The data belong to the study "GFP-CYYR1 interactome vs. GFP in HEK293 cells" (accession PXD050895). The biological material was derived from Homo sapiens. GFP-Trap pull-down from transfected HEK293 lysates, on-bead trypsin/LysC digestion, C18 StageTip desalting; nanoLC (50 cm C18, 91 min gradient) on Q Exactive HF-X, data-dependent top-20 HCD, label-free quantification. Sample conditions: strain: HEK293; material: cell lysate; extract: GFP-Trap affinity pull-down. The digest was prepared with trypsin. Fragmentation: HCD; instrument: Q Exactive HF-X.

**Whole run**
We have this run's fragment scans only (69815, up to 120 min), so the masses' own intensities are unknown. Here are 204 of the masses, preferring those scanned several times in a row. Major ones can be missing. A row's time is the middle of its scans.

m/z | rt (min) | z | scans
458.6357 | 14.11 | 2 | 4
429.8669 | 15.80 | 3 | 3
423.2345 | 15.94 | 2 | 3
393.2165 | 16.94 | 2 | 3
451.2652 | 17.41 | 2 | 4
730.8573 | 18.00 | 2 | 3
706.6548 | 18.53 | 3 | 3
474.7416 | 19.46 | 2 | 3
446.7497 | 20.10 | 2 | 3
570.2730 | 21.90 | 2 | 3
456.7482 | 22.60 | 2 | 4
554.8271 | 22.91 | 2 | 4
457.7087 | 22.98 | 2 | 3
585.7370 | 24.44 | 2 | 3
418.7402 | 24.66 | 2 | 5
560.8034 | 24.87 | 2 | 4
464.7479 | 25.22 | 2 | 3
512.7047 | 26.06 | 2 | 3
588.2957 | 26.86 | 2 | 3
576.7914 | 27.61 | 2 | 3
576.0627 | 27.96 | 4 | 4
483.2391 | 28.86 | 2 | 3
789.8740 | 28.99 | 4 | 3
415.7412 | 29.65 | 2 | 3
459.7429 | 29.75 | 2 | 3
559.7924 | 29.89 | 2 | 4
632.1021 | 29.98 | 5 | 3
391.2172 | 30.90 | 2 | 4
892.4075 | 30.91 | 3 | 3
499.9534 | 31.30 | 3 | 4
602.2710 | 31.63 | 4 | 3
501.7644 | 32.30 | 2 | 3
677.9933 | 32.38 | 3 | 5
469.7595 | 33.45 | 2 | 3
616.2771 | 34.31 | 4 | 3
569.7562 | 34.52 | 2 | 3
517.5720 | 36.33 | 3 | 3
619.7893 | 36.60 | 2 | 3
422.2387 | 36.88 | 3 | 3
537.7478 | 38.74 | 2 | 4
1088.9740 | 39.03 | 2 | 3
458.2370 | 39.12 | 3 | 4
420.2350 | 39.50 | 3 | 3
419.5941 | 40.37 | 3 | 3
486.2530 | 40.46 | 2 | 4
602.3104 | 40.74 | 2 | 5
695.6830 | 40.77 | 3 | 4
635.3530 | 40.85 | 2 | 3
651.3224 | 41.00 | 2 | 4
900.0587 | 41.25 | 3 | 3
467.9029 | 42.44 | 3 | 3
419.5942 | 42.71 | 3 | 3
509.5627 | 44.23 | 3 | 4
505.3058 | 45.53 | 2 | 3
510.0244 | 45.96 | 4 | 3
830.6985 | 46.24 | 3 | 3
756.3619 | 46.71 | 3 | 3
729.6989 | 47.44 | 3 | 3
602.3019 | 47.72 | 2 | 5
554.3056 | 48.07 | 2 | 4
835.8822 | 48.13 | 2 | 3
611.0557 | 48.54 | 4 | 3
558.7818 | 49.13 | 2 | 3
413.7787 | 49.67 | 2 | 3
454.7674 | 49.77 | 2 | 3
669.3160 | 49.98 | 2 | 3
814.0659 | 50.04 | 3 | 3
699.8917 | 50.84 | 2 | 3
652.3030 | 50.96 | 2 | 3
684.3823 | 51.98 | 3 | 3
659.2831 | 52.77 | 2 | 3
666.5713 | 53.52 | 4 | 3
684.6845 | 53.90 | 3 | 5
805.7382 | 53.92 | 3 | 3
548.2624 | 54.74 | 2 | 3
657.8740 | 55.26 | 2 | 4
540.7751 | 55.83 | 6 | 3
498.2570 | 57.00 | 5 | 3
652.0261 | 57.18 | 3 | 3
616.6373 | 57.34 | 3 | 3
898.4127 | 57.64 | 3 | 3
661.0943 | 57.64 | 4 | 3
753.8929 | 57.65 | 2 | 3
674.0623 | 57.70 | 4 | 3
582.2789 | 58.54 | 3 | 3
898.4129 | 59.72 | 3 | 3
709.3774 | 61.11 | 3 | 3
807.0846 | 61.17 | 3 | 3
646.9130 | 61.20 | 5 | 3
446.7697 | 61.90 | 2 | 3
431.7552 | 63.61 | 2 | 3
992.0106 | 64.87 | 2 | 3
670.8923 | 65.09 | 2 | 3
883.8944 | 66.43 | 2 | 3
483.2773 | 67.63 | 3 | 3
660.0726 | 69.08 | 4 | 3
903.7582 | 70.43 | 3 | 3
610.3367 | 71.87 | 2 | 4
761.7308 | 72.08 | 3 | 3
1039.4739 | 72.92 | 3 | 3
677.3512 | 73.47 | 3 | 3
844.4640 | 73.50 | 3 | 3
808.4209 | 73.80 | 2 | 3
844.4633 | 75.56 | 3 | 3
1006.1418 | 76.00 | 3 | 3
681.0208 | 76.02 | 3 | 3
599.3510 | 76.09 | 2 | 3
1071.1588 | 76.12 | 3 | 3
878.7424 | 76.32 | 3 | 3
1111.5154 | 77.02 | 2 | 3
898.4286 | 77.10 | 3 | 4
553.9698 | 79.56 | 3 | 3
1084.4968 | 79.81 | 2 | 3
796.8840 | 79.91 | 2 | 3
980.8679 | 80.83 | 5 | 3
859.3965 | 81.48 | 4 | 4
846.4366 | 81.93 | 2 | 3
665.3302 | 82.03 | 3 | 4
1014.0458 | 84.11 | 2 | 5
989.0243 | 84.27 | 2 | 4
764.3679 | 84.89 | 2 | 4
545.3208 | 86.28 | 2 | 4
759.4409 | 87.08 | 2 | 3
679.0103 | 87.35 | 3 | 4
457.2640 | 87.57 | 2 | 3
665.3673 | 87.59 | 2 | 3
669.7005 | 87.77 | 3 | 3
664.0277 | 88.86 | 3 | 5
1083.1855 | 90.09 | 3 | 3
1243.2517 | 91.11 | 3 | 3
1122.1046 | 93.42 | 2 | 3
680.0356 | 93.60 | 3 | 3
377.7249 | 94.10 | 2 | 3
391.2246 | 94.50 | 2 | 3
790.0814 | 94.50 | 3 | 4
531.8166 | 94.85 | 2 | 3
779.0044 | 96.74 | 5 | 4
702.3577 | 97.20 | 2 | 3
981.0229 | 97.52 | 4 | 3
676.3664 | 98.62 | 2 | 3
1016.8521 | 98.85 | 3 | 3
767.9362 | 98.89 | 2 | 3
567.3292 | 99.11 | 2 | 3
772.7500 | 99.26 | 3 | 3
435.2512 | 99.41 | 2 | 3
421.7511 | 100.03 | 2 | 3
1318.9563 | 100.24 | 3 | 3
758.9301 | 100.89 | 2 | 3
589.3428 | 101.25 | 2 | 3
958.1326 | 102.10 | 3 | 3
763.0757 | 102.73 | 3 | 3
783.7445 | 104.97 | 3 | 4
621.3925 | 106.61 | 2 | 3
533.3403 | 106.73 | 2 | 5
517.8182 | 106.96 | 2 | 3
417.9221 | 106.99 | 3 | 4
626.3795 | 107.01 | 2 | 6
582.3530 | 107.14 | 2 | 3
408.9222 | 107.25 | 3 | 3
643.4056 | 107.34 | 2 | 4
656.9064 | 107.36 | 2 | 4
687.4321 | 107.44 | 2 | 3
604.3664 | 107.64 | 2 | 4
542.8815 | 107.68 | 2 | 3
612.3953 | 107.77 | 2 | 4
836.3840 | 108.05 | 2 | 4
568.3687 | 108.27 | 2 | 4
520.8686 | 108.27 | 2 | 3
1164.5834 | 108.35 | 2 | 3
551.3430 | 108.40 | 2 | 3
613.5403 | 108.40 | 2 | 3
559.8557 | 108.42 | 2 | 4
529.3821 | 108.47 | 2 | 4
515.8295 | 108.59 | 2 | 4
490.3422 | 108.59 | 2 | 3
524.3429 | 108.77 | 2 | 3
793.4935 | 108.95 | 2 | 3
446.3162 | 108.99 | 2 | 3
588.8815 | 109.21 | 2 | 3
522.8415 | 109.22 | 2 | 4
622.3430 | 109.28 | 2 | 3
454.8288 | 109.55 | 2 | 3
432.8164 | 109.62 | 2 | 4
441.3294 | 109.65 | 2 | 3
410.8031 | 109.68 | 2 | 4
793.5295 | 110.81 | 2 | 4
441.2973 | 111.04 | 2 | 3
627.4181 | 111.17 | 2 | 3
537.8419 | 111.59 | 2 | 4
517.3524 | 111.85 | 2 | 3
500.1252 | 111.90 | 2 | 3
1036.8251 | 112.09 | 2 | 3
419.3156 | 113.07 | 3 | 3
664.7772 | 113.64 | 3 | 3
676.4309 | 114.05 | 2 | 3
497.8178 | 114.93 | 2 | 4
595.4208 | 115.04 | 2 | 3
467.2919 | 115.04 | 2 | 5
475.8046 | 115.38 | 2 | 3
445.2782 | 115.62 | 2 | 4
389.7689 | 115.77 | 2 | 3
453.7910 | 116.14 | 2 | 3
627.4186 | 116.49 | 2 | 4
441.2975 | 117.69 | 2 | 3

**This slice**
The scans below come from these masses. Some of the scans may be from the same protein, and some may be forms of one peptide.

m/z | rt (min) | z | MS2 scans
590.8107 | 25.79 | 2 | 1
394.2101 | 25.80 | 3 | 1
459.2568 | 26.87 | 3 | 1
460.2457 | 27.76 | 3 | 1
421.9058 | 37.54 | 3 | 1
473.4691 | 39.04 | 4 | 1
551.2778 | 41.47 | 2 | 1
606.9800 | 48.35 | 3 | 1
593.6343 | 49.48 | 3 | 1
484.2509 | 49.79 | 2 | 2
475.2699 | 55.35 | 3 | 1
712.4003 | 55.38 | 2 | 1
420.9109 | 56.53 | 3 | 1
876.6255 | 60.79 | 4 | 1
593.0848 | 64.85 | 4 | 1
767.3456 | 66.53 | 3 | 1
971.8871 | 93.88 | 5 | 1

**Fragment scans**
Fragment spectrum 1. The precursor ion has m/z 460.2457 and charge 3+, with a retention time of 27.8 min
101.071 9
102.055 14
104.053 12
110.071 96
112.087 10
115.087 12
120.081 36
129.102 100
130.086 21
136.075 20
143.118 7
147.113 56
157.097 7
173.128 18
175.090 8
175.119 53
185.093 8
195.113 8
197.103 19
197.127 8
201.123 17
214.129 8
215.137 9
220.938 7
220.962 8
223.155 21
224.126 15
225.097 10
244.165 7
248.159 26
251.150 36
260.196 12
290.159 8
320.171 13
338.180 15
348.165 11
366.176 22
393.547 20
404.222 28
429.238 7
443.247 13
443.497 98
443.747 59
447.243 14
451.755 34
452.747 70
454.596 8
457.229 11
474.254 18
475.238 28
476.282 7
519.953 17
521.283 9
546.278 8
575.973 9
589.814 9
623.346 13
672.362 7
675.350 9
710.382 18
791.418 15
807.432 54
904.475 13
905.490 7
Leading candidate: HLSHPPSFTTVR (very high)
Labelled peaks:
  110.071 H immonium
  452.747 y8 2+
  443.747 y8-H2O 2+
  807.432 y7
  175.119 y1
  251.150 b2
  120.081 F immonium
  404.222 y7 2+
  475.238 b4
  223.155 a2
  197.103 int SH-CO
  173.128 int LS-CO
  710.382 y6
  201.123 int LS
  338.180 b3
  447.243 a4
  623.346 y5
  904.475 y8
  320.171 b3-H2O
  457.229 b4-H2O
  225.097 int SH
  112.087 R-NH3 immonium
  521.283 y9 2+
  195.113 int PP
  185.093 int PS
  476.282 y4
  157.097 int PS-CO

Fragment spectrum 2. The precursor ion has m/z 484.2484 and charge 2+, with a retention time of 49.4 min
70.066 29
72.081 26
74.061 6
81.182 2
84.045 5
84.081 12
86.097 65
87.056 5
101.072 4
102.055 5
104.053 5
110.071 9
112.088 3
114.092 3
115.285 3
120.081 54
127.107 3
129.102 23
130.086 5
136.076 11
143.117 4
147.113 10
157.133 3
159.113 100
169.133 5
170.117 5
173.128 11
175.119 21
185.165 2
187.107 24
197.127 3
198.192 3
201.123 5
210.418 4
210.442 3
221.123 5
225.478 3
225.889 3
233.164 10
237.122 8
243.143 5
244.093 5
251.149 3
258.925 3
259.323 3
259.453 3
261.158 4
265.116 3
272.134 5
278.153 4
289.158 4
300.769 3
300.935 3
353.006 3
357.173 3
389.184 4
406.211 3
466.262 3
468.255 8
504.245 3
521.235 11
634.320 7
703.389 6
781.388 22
Leading candidate: SVFLDQMK (very high)
Labelled peaks:
  159.113 a2
  86.097 L/I immonium
  120.081 F immonium
  72.081 V immonium
  187.107 b2
  129.102 y1-H2O
  781.388 y6
  84.081 K-NH3 immonium
  521.235 y4
  147.113 y1
  233.164 int FL-CO
  634.320 y5
  130.086 y1-NH3
  104.053 M immonium
  244.093 int DQ
  84.045 Q-NH3 immonium
  101.072 Q immonium
  278.153 y2
  389.184 y3-NH3
  261.158 int FL
  357.173 int LDQ
  406.211 y3
  504.245 int FLDQ

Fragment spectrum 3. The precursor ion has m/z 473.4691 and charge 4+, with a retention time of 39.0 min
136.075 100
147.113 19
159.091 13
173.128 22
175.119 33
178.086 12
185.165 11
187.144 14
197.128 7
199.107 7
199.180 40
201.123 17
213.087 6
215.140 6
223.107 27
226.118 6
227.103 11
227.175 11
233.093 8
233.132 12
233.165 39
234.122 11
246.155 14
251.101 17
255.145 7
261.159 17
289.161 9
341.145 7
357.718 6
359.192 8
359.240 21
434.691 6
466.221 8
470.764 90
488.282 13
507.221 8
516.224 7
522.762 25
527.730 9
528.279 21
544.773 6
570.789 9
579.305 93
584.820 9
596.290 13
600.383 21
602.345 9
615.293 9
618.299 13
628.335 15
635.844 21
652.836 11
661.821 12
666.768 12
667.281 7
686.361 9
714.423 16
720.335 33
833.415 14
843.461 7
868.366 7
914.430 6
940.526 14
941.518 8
Leading candidate: MAHRDQEWYDAEIAR (very high)
Labelled peaks:
  136.075 Y immonium
  175.119 y1
  359.240 y3
  246.155 y2
  488.282 y4
  159.091 W immonium
  666.768 b10 2+
  527.730 b8 2+
  868.366 b7
  434.691 b7 2+

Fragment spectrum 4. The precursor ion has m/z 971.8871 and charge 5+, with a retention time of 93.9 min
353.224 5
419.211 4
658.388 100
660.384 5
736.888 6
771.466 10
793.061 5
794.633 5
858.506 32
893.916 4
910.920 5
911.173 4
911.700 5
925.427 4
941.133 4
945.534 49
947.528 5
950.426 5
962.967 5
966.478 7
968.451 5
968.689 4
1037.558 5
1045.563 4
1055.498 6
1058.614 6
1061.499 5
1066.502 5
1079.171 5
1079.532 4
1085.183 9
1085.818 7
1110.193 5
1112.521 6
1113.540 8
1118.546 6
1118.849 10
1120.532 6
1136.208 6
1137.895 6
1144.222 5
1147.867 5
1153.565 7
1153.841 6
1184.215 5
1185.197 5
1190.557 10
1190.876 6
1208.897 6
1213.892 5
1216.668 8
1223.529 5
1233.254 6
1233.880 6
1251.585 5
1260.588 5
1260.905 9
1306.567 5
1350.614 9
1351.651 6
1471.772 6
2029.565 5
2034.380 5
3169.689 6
Leading candidate: no confident match

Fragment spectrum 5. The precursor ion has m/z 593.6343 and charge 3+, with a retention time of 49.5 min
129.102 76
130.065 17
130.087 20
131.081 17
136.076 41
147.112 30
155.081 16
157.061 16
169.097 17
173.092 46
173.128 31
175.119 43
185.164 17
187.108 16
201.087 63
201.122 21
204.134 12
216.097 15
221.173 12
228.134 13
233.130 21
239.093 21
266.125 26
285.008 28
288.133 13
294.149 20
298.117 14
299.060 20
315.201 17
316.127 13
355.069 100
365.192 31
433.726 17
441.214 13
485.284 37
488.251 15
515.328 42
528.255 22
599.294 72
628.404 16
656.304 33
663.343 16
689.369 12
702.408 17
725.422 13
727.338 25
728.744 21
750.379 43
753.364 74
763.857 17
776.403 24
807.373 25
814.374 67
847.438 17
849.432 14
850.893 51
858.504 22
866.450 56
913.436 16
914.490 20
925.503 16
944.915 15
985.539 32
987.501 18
Leading candidate: GAHVYAPGIVSASQFM[Oxidation]K (very high)
Labelled peaks:
  129.102 y1-H2O
  753.364 b8
  599.294 b6
  814.374 y7
  866.450 b9
  750.379 y7-CH4SO
  136.076 Y immonium
  656.304 y5
  365.192 b4
  147.112 y1
  266.125 b3
  727.338 y6
  528.255 b5
  294.149 y2
  130.087 y1-NH3
  433.726 b9 2+
  913.436 y8
  663.343 y6-CH4SO
  441.214 y3

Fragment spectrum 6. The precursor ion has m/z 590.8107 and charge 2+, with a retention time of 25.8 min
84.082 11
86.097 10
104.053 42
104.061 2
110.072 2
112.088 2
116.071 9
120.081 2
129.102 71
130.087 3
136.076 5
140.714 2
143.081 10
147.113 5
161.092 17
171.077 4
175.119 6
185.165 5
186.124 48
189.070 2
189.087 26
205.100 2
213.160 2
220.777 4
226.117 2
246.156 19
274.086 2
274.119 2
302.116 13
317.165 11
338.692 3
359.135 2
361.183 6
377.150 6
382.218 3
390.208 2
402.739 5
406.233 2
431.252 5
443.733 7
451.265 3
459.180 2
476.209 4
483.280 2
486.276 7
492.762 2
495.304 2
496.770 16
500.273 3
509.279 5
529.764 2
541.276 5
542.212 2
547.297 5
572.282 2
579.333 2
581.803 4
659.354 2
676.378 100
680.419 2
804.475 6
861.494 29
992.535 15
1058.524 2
Leading candidate: STMGKPQRLY (very high)
Labelled peaks:
  676.378 y5
  186.124 int GK
  104.053 M immonium
  861.494 y7
  189.087 b2
  161.092 a2
  496.770 y8 2+
  992.535 y8
  302.116 b3-H2O
  317.165 int MGK
  84.082 K-NH3 immonium
  86.097 L/I immonium
  443.733 b8 2+
  377.150 b4
  804.475 y6
  402.739 y6 2+
  547.297 y9 2+
  431.252 y7 2+
  136.076 Y immonium
  171.077 b2-H2O
  581.803 parent-H2O 2+
  500.273 b9 2+
  338.692 y5 2+
  451.265 y3
  382.218 int PQR
  112.088 R-NH3 immonium
  659.354 y5-NH3
  579.333 y4
  359.135 b4-H2O
  226.117 int PQ
  189.070 int MG
  495.304 int PQRL

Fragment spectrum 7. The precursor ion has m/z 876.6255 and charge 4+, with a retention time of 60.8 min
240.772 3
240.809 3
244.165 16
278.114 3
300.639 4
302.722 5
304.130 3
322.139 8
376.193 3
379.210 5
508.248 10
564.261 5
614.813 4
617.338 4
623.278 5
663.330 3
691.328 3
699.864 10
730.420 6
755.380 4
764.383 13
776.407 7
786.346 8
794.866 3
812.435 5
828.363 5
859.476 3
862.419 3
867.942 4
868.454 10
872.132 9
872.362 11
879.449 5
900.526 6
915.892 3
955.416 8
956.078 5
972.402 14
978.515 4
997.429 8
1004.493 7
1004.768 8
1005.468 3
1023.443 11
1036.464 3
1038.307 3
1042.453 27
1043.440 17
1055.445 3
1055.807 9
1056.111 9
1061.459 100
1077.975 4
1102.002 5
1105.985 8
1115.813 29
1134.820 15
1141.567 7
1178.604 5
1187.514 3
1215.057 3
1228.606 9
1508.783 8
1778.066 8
Leading candidate: TGYGGGFNERENVEYIEREESDGEYDEFGR (high)
Labelled peaks:
  1061.459 y27 3+
  1115.813 y28 3+
  1042.453 b27 3+
  1134.820 y29 3+
  972.402 y8
  1023.443 y25 3+
  872.362 parent-NH3 4+
  508.248 y4
  872.132 parent-H2O 4+
  322.139 b3
  955.416 y23 3+
  786.346 y6
  997.429 y16 2+
  623.278 y5
  828.363 b15-H2O 2+
  379.210 y3
  915.892 y15 2+
  1036.464 b18 2+
  278.114 int GYG
  304.130 b3-H2O
  691.328 b18 3+

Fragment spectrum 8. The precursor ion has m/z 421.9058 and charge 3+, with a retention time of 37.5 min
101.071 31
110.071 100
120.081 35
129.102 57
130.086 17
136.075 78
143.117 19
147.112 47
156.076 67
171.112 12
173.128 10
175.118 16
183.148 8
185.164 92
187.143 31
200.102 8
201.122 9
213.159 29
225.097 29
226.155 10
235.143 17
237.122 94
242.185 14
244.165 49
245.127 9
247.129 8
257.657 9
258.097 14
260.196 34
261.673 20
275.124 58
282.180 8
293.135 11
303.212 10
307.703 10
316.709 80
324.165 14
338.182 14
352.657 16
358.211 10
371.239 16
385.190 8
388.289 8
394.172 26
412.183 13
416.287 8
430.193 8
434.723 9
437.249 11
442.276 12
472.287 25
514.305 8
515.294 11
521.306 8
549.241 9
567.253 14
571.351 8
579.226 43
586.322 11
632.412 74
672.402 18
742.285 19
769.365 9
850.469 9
Leading candidate: VSHLLQDNLPK (very high)
Labelled peaks:
  110.071 H immonium
  129.102 y1-H2O
  244.165 y2
  147.112 y1
  101.071 Q immonium
  130.086 y1-NH3
  324.165 b3
  586.322 y5
  437.249 b4
  226.155 y2-H2O

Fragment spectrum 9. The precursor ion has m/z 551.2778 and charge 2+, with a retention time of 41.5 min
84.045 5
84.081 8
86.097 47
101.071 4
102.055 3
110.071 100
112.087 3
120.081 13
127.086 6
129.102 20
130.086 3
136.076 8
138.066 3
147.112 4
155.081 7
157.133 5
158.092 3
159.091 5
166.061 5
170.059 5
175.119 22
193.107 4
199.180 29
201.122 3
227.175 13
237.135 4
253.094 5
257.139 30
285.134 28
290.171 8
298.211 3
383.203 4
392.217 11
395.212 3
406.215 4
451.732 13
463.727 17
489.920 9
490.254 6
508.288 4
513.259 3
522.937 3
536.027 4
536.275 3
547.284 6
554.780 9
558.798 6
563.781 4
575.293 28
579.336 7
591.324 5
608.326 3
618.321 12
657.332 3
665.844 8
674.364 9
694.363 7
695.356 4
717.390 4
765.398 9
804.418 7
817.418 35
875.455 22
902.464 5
Leading candidate: HFPEFPATR (high)
Labelled peaks:
  110.071 H immonium
  817.418 y7
  257.139 a2
  285.134 b2
  175.119 y1
  120.081 F immonium
  84.045 E-H2O immonium
  591.324 y5
  112.087 R-NH3 immonium
  158.092 y1-NH3
  102.055 E immonium

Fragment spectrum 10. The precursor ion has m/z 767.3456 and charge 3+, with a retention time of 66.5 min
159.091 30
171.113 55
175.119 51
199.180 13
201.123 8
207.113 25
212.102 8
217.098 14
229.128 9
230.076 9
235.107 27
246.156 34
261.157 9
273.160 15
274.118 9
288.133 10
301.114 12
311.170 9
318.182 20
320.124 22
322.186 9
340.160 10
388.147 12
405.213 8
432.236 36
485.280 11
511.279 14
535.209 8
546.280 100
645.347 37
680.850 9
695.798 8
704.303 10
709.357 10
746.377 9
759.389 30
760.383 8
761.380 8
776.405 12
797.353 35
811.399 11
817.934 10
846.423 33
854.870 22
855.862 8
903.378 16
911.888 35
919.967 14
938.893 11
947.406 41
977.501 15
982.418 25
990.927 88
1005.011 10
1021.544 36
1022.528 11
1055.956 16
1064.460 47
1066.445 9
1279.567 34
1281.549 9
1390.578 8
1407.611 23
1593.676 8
Leading candidate: GLFSANDWQCKTCSNVNWAR (very high)
Labelled peaks:
  546.280 y4
  171.113 b2
  175.119 y1
  645.347 y5
  432.236 y3
  246.156 y2
  846.423 y7
  159.091 W immonium
  759.389 y6
  318.182 b3
  301.114 int AND
  388.147 int SAND
  229.128 y2-NH3
  405.213 b4

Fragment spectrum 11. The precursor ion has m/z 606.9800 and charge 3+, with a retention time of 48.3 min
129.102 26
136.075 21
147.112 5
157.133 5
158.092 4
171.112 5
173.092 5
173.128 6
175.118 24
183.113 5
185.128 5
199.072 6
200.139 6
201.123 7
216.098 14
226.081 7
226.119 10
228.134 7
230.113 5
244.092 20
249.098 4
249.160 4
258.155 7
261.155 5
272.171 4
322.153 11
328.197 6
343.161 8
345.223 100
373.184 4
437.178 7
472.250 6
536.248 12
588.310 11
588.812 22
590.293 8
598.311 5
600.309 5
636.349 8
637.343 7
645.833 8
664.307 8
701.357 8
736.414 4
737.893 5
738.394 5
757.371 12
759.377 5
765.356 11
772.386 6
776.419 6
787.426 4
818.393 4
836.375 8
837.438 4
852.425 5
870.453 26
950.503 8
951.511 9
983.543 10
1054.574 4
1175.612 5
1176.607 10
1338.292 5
Leading candidate: KLQEEELLATQVDM[Oxidation]R (very high)
Labelled peaks:
  870.453 b7
  175.118 y1
  536.248 y4
  757.371 b6
  322.153 y2
  765.356 y6
  983.543 b8
  343.161 int QVD
  664.307 y5
  701.357 y6-CH4SO
  437.178 y3
  258.155 y2-CH4SO
  472.250 y4-CH4SO
  600.309 y5-CH4SO
  1054.574 b9
  158.092 y1-NH3
  373.184 y3-CH4SO

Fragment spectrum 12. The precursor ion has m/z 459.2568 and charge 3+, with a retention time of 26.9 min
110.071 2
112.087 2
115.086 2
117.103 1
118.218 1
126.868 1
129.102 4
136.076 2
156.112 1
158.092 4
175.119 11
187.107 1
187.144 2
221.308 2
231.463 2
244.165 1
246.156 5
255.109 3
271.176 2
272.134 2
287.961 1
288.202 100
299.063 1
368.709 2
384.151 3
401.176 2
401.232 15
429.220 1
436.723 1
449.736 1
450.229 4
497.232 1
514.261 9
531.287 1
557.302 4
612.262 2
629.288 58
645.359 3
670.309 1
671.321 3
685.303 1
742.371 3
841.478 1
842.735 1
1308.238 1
Leading candidate: unidentified

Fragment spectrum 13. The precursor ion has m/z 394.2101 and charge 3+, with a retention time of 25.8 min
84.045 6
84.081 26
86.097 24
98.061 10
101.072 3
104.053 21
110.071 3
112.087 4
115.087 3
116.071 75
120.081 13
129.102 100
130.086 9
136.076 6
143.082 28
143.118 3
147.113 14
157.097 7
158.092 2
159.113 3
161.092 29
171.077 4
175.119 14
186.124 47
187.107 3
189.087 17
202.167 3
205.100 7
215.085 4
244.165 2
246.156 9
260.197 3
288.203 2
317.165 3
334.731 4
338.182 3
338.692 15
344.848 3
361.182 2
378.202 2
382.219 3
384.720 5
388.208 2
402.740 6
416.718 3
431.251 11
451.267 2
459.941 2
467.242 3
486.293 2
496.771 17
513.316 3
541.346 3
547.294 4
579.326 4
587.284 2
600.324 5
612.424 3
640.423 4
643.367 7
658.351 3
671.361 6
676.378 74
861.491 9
The same neutral mass as scan 6, in a different charge state and at about the same time. Recurring here: scan 6's y4, y5, y5 2+, y6 2+, y7, y7 2+, y8 2+ and y9 2+.
Leading candidate: STMGKPQRLY (very high)
Labelled peaks:
  676.378 y5
  161.092 a2
  84.081 K-NH3 immonium
  86.097 L/I immonium
  104.053 M immonium
  496.771 y8 2+
  189.087 b2
  338.692 y5 2+
  431.251 y7 2+
  861.491 y7
  84.045 Q-NH3 immonium
  136.076 Y immonium
  402.740 y6 2+
  112.087 R-NH3 immonium
  171.077 b2-H2O
  579.326 y4
  547.294 y9 2+
  317.165 int MGK
  101.072 Q immonium
  382.219 int PQR
  451.267 y3
  388.208 parent-H2O 3+

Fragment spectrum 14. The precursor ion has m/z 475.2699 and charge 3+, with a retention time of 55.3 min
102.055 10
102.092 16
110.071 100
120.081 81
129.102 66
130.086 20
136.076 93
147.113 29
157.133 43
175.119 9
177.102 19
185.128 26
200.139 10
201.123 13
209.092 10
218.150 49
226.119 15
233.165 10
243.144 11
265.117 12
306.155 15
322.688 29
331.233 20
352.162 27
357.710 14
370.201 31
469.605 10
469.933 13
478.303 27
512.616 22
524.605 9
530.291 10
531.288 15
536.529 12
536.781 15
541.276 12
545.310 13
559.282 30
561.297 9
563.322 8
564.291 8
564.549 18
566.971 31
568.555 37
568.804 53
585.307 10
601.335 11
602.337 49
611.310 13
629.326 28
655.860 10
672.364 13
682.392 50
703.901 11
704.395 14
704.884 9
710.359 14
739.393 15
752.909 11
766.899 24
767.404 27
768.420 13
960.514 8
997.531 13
Leading candidate: LANKDSIGFFIAK (very high)
Labelled peaks:
  120.081 F immonium
  129.102 y1-H2O
  682.392 y6
  218.150 y2
  157.133 a2
  147.113 y1
  629.326 b6
  478.303 y4
  185.128 b2
  331.233 y3
  130.086 y1-NH3
  201.123 y2-NH3
  611.310 b6-H2O
  997.531 y9
  200.139 y2-H2O
  655.860 y12 2+
  563.322 y10 2+

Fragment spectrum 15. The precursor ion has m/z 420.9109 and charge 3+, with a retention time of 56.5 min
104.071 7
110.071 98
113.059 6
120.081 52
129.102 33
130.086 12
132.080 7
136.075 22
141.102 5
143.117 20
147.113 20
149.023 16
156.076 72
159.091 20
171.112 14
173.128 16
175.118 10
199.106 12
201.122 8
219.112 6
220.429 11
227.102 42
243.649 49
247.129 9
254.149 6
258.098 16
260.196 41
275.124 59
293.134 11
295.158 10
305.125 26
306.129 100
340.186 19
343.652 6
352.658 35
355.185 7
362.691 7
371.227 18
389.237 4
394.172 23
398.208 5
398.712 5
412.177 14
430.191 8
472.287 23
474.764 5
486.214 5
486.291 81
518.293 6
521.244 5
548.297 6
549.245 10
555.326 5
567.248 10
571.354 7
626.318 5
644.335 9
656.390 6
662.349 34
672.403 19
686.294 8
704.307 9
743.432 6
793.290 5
Leading candidate: KEIFSGLPELK (very high)
Labelled peaks:
  486.291 y4
  120.081 F immonium
  243.649 y4 2+
  260.196 y2
  662.349 b6
  129.102 y1-H2O
  147.113 y1
  340.186 int LPE
  371.227 b3
  130.086 y1-NH3
  644.335 b6-H2O
  518.293 b4
  743.432 y7
  656.390 y6
  389.237 y3

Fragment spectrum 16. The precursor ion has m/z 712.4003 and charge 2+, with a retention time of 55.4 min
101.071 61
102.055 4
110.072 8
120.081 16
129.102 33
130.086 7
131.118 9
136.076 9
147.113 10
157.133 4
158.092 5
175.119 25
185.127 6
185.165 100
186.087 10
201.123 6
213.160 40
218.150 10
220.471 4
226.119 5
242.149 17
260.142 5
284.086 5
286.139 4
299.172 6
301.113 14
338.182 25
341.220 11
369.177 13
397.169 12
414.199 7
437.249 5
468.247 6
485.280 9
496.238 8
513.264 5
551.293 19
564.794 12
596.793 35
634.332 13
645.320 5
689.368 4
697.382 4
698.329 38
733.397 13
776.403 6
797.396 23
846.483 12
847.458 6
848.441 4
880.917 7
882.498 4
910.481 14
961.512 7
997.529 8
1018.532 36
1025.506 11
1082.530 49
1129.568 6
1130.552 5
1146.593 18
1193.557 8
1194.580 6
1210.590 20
The same neutral mass as scan 14, in a different charge state and at about the same time. Shared peaks include that scan's b2, y1, y2 and y9.
Leading candidate: LANKDSIGFFIAK (high)
Labelled peaks:
  129.102 y1-H2O
  120.081 F immonium
  218.150 y2
  147.113 y1
  997.529 y9
  130.086 y1-NH3
  201.123 y2-NH3
  185.127 b2
  299.172 b3
  157.133 a2
  882.498 y8
Likely also present: VLQGDLVM[Oxidation]NVYR, charge 2, m/z 711.87; its peaks: y1 175.119, b2 213.160, y2 338.182, b3 341.220, y3 437.249, b5 513.264, y4 551.293, y5 698.329, y6 797.396, y7 910.481, y8 1025.506, y9 1082.530, y10 1210.590

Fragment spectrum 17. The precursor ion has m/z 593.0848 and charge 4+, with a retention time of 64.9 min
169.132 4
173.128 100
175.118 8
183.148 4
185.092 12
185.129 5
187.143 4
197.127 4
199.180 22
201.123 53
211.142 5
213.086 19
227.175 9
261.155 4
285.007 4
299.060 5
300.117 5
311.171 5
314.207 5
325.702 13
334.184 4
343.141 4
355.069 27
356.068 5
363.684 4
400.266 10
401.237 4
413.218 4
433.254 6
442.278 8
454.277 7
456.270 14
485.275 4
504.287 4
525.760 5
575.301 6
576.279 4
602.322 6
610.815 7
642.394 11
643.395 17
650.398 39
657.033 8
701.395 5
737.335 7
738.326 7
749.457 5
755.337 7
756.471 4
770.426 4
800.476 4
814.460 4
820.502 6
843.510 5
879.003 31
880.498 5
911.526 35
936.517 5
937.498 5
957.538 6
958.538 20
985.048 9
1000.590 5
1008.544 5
Leading candidate: TVISPDPNLRIDEVAVPVHVAK (high)
Labelled peaks:
  173.128 a2
  201.123 b2
  650.398 y6
  879.003 y16 2+
  958.538 b18 2+
  213.086 int PD
  325.702 y6 2+
  185.092 int SP
  985.048 y18 2+
  657.033 y18 3+
  454.277 y4
  820.502 y8
  433.254 int VPVH
  936.517 y17 2+
  300.117 int SPD
  314.207 b3
  937.498 b9
  749.457 y7
  197.127 int VP
  401.237 b4
  334.184 int PVH
  169.132 int VP-CO

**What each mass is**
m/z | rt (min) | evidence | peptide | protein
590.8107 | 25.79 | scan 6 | STMGKPQRLY | RPL10A
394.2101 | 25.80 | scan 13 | STMGKPQRLY | RPL10A
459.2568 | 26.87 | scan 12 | not assigned | -
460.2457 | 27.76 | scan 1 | HLSHPPSFTTVR | NSUN6
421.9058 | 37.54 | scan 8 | VSHLLQDNLPK | ALAS1
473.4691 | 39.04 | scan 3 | MAHRDQEWYDAEIAR | CCDC50
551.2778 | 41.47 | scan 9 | HFPEFPATR | CCDC50
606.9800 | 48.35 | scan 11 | KLQEEELLATQVDM[Oxidation]R | CCDC50
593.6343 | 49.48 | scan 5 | GAHVYAPGIVSASQFM[Oxidation]K | NSUN6
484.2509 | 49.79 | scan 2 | SVFLDQMK | BZW2
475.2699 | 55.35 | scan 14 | LANKDSIGFFIAK | NSUN6
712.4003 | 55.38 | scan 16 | LANKDSIGFFIAK | NSUN6
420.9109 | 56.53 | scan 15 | KEIFSGLPELK | NSUN6
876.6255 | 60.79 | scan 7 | TGYGGGFNERENVEYIEREESDGEYDEFGR | ZRANB2
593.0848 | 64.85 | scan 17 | TVISPDPNLRIDEVAVPVHVAK | POLR3A
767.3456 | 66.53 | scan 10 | GLFSANDWQCKTCSNVNWAR | ZRANB2
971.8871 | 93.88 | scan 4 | not assigned | -

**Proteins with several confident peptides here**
- Scans 1, 5, 14, 15 and 16: 4 peptides of tRNA (cytosine(72)-C(5))-methyltransferase NSUN6 (NSUN6, Q8TEA1). These scans cover residues 45-56, 127-143, 182-192 and 450-462 of its 469 residues.
- Scans 3, 9 and 11: 3 peptides of Coiled-coil domain-containing protein 50 (CCDC50, Q8IVM0). These scans cover residues 130-138 and 166-195 of its 306 residues.
- Scans 7 and 10: 2 peptides of Zinc finger Ran-binding domain-containing protein 2 (ZRANB2, O95218). These scans cover residues 62-81 and 100-129 of its 330 residues.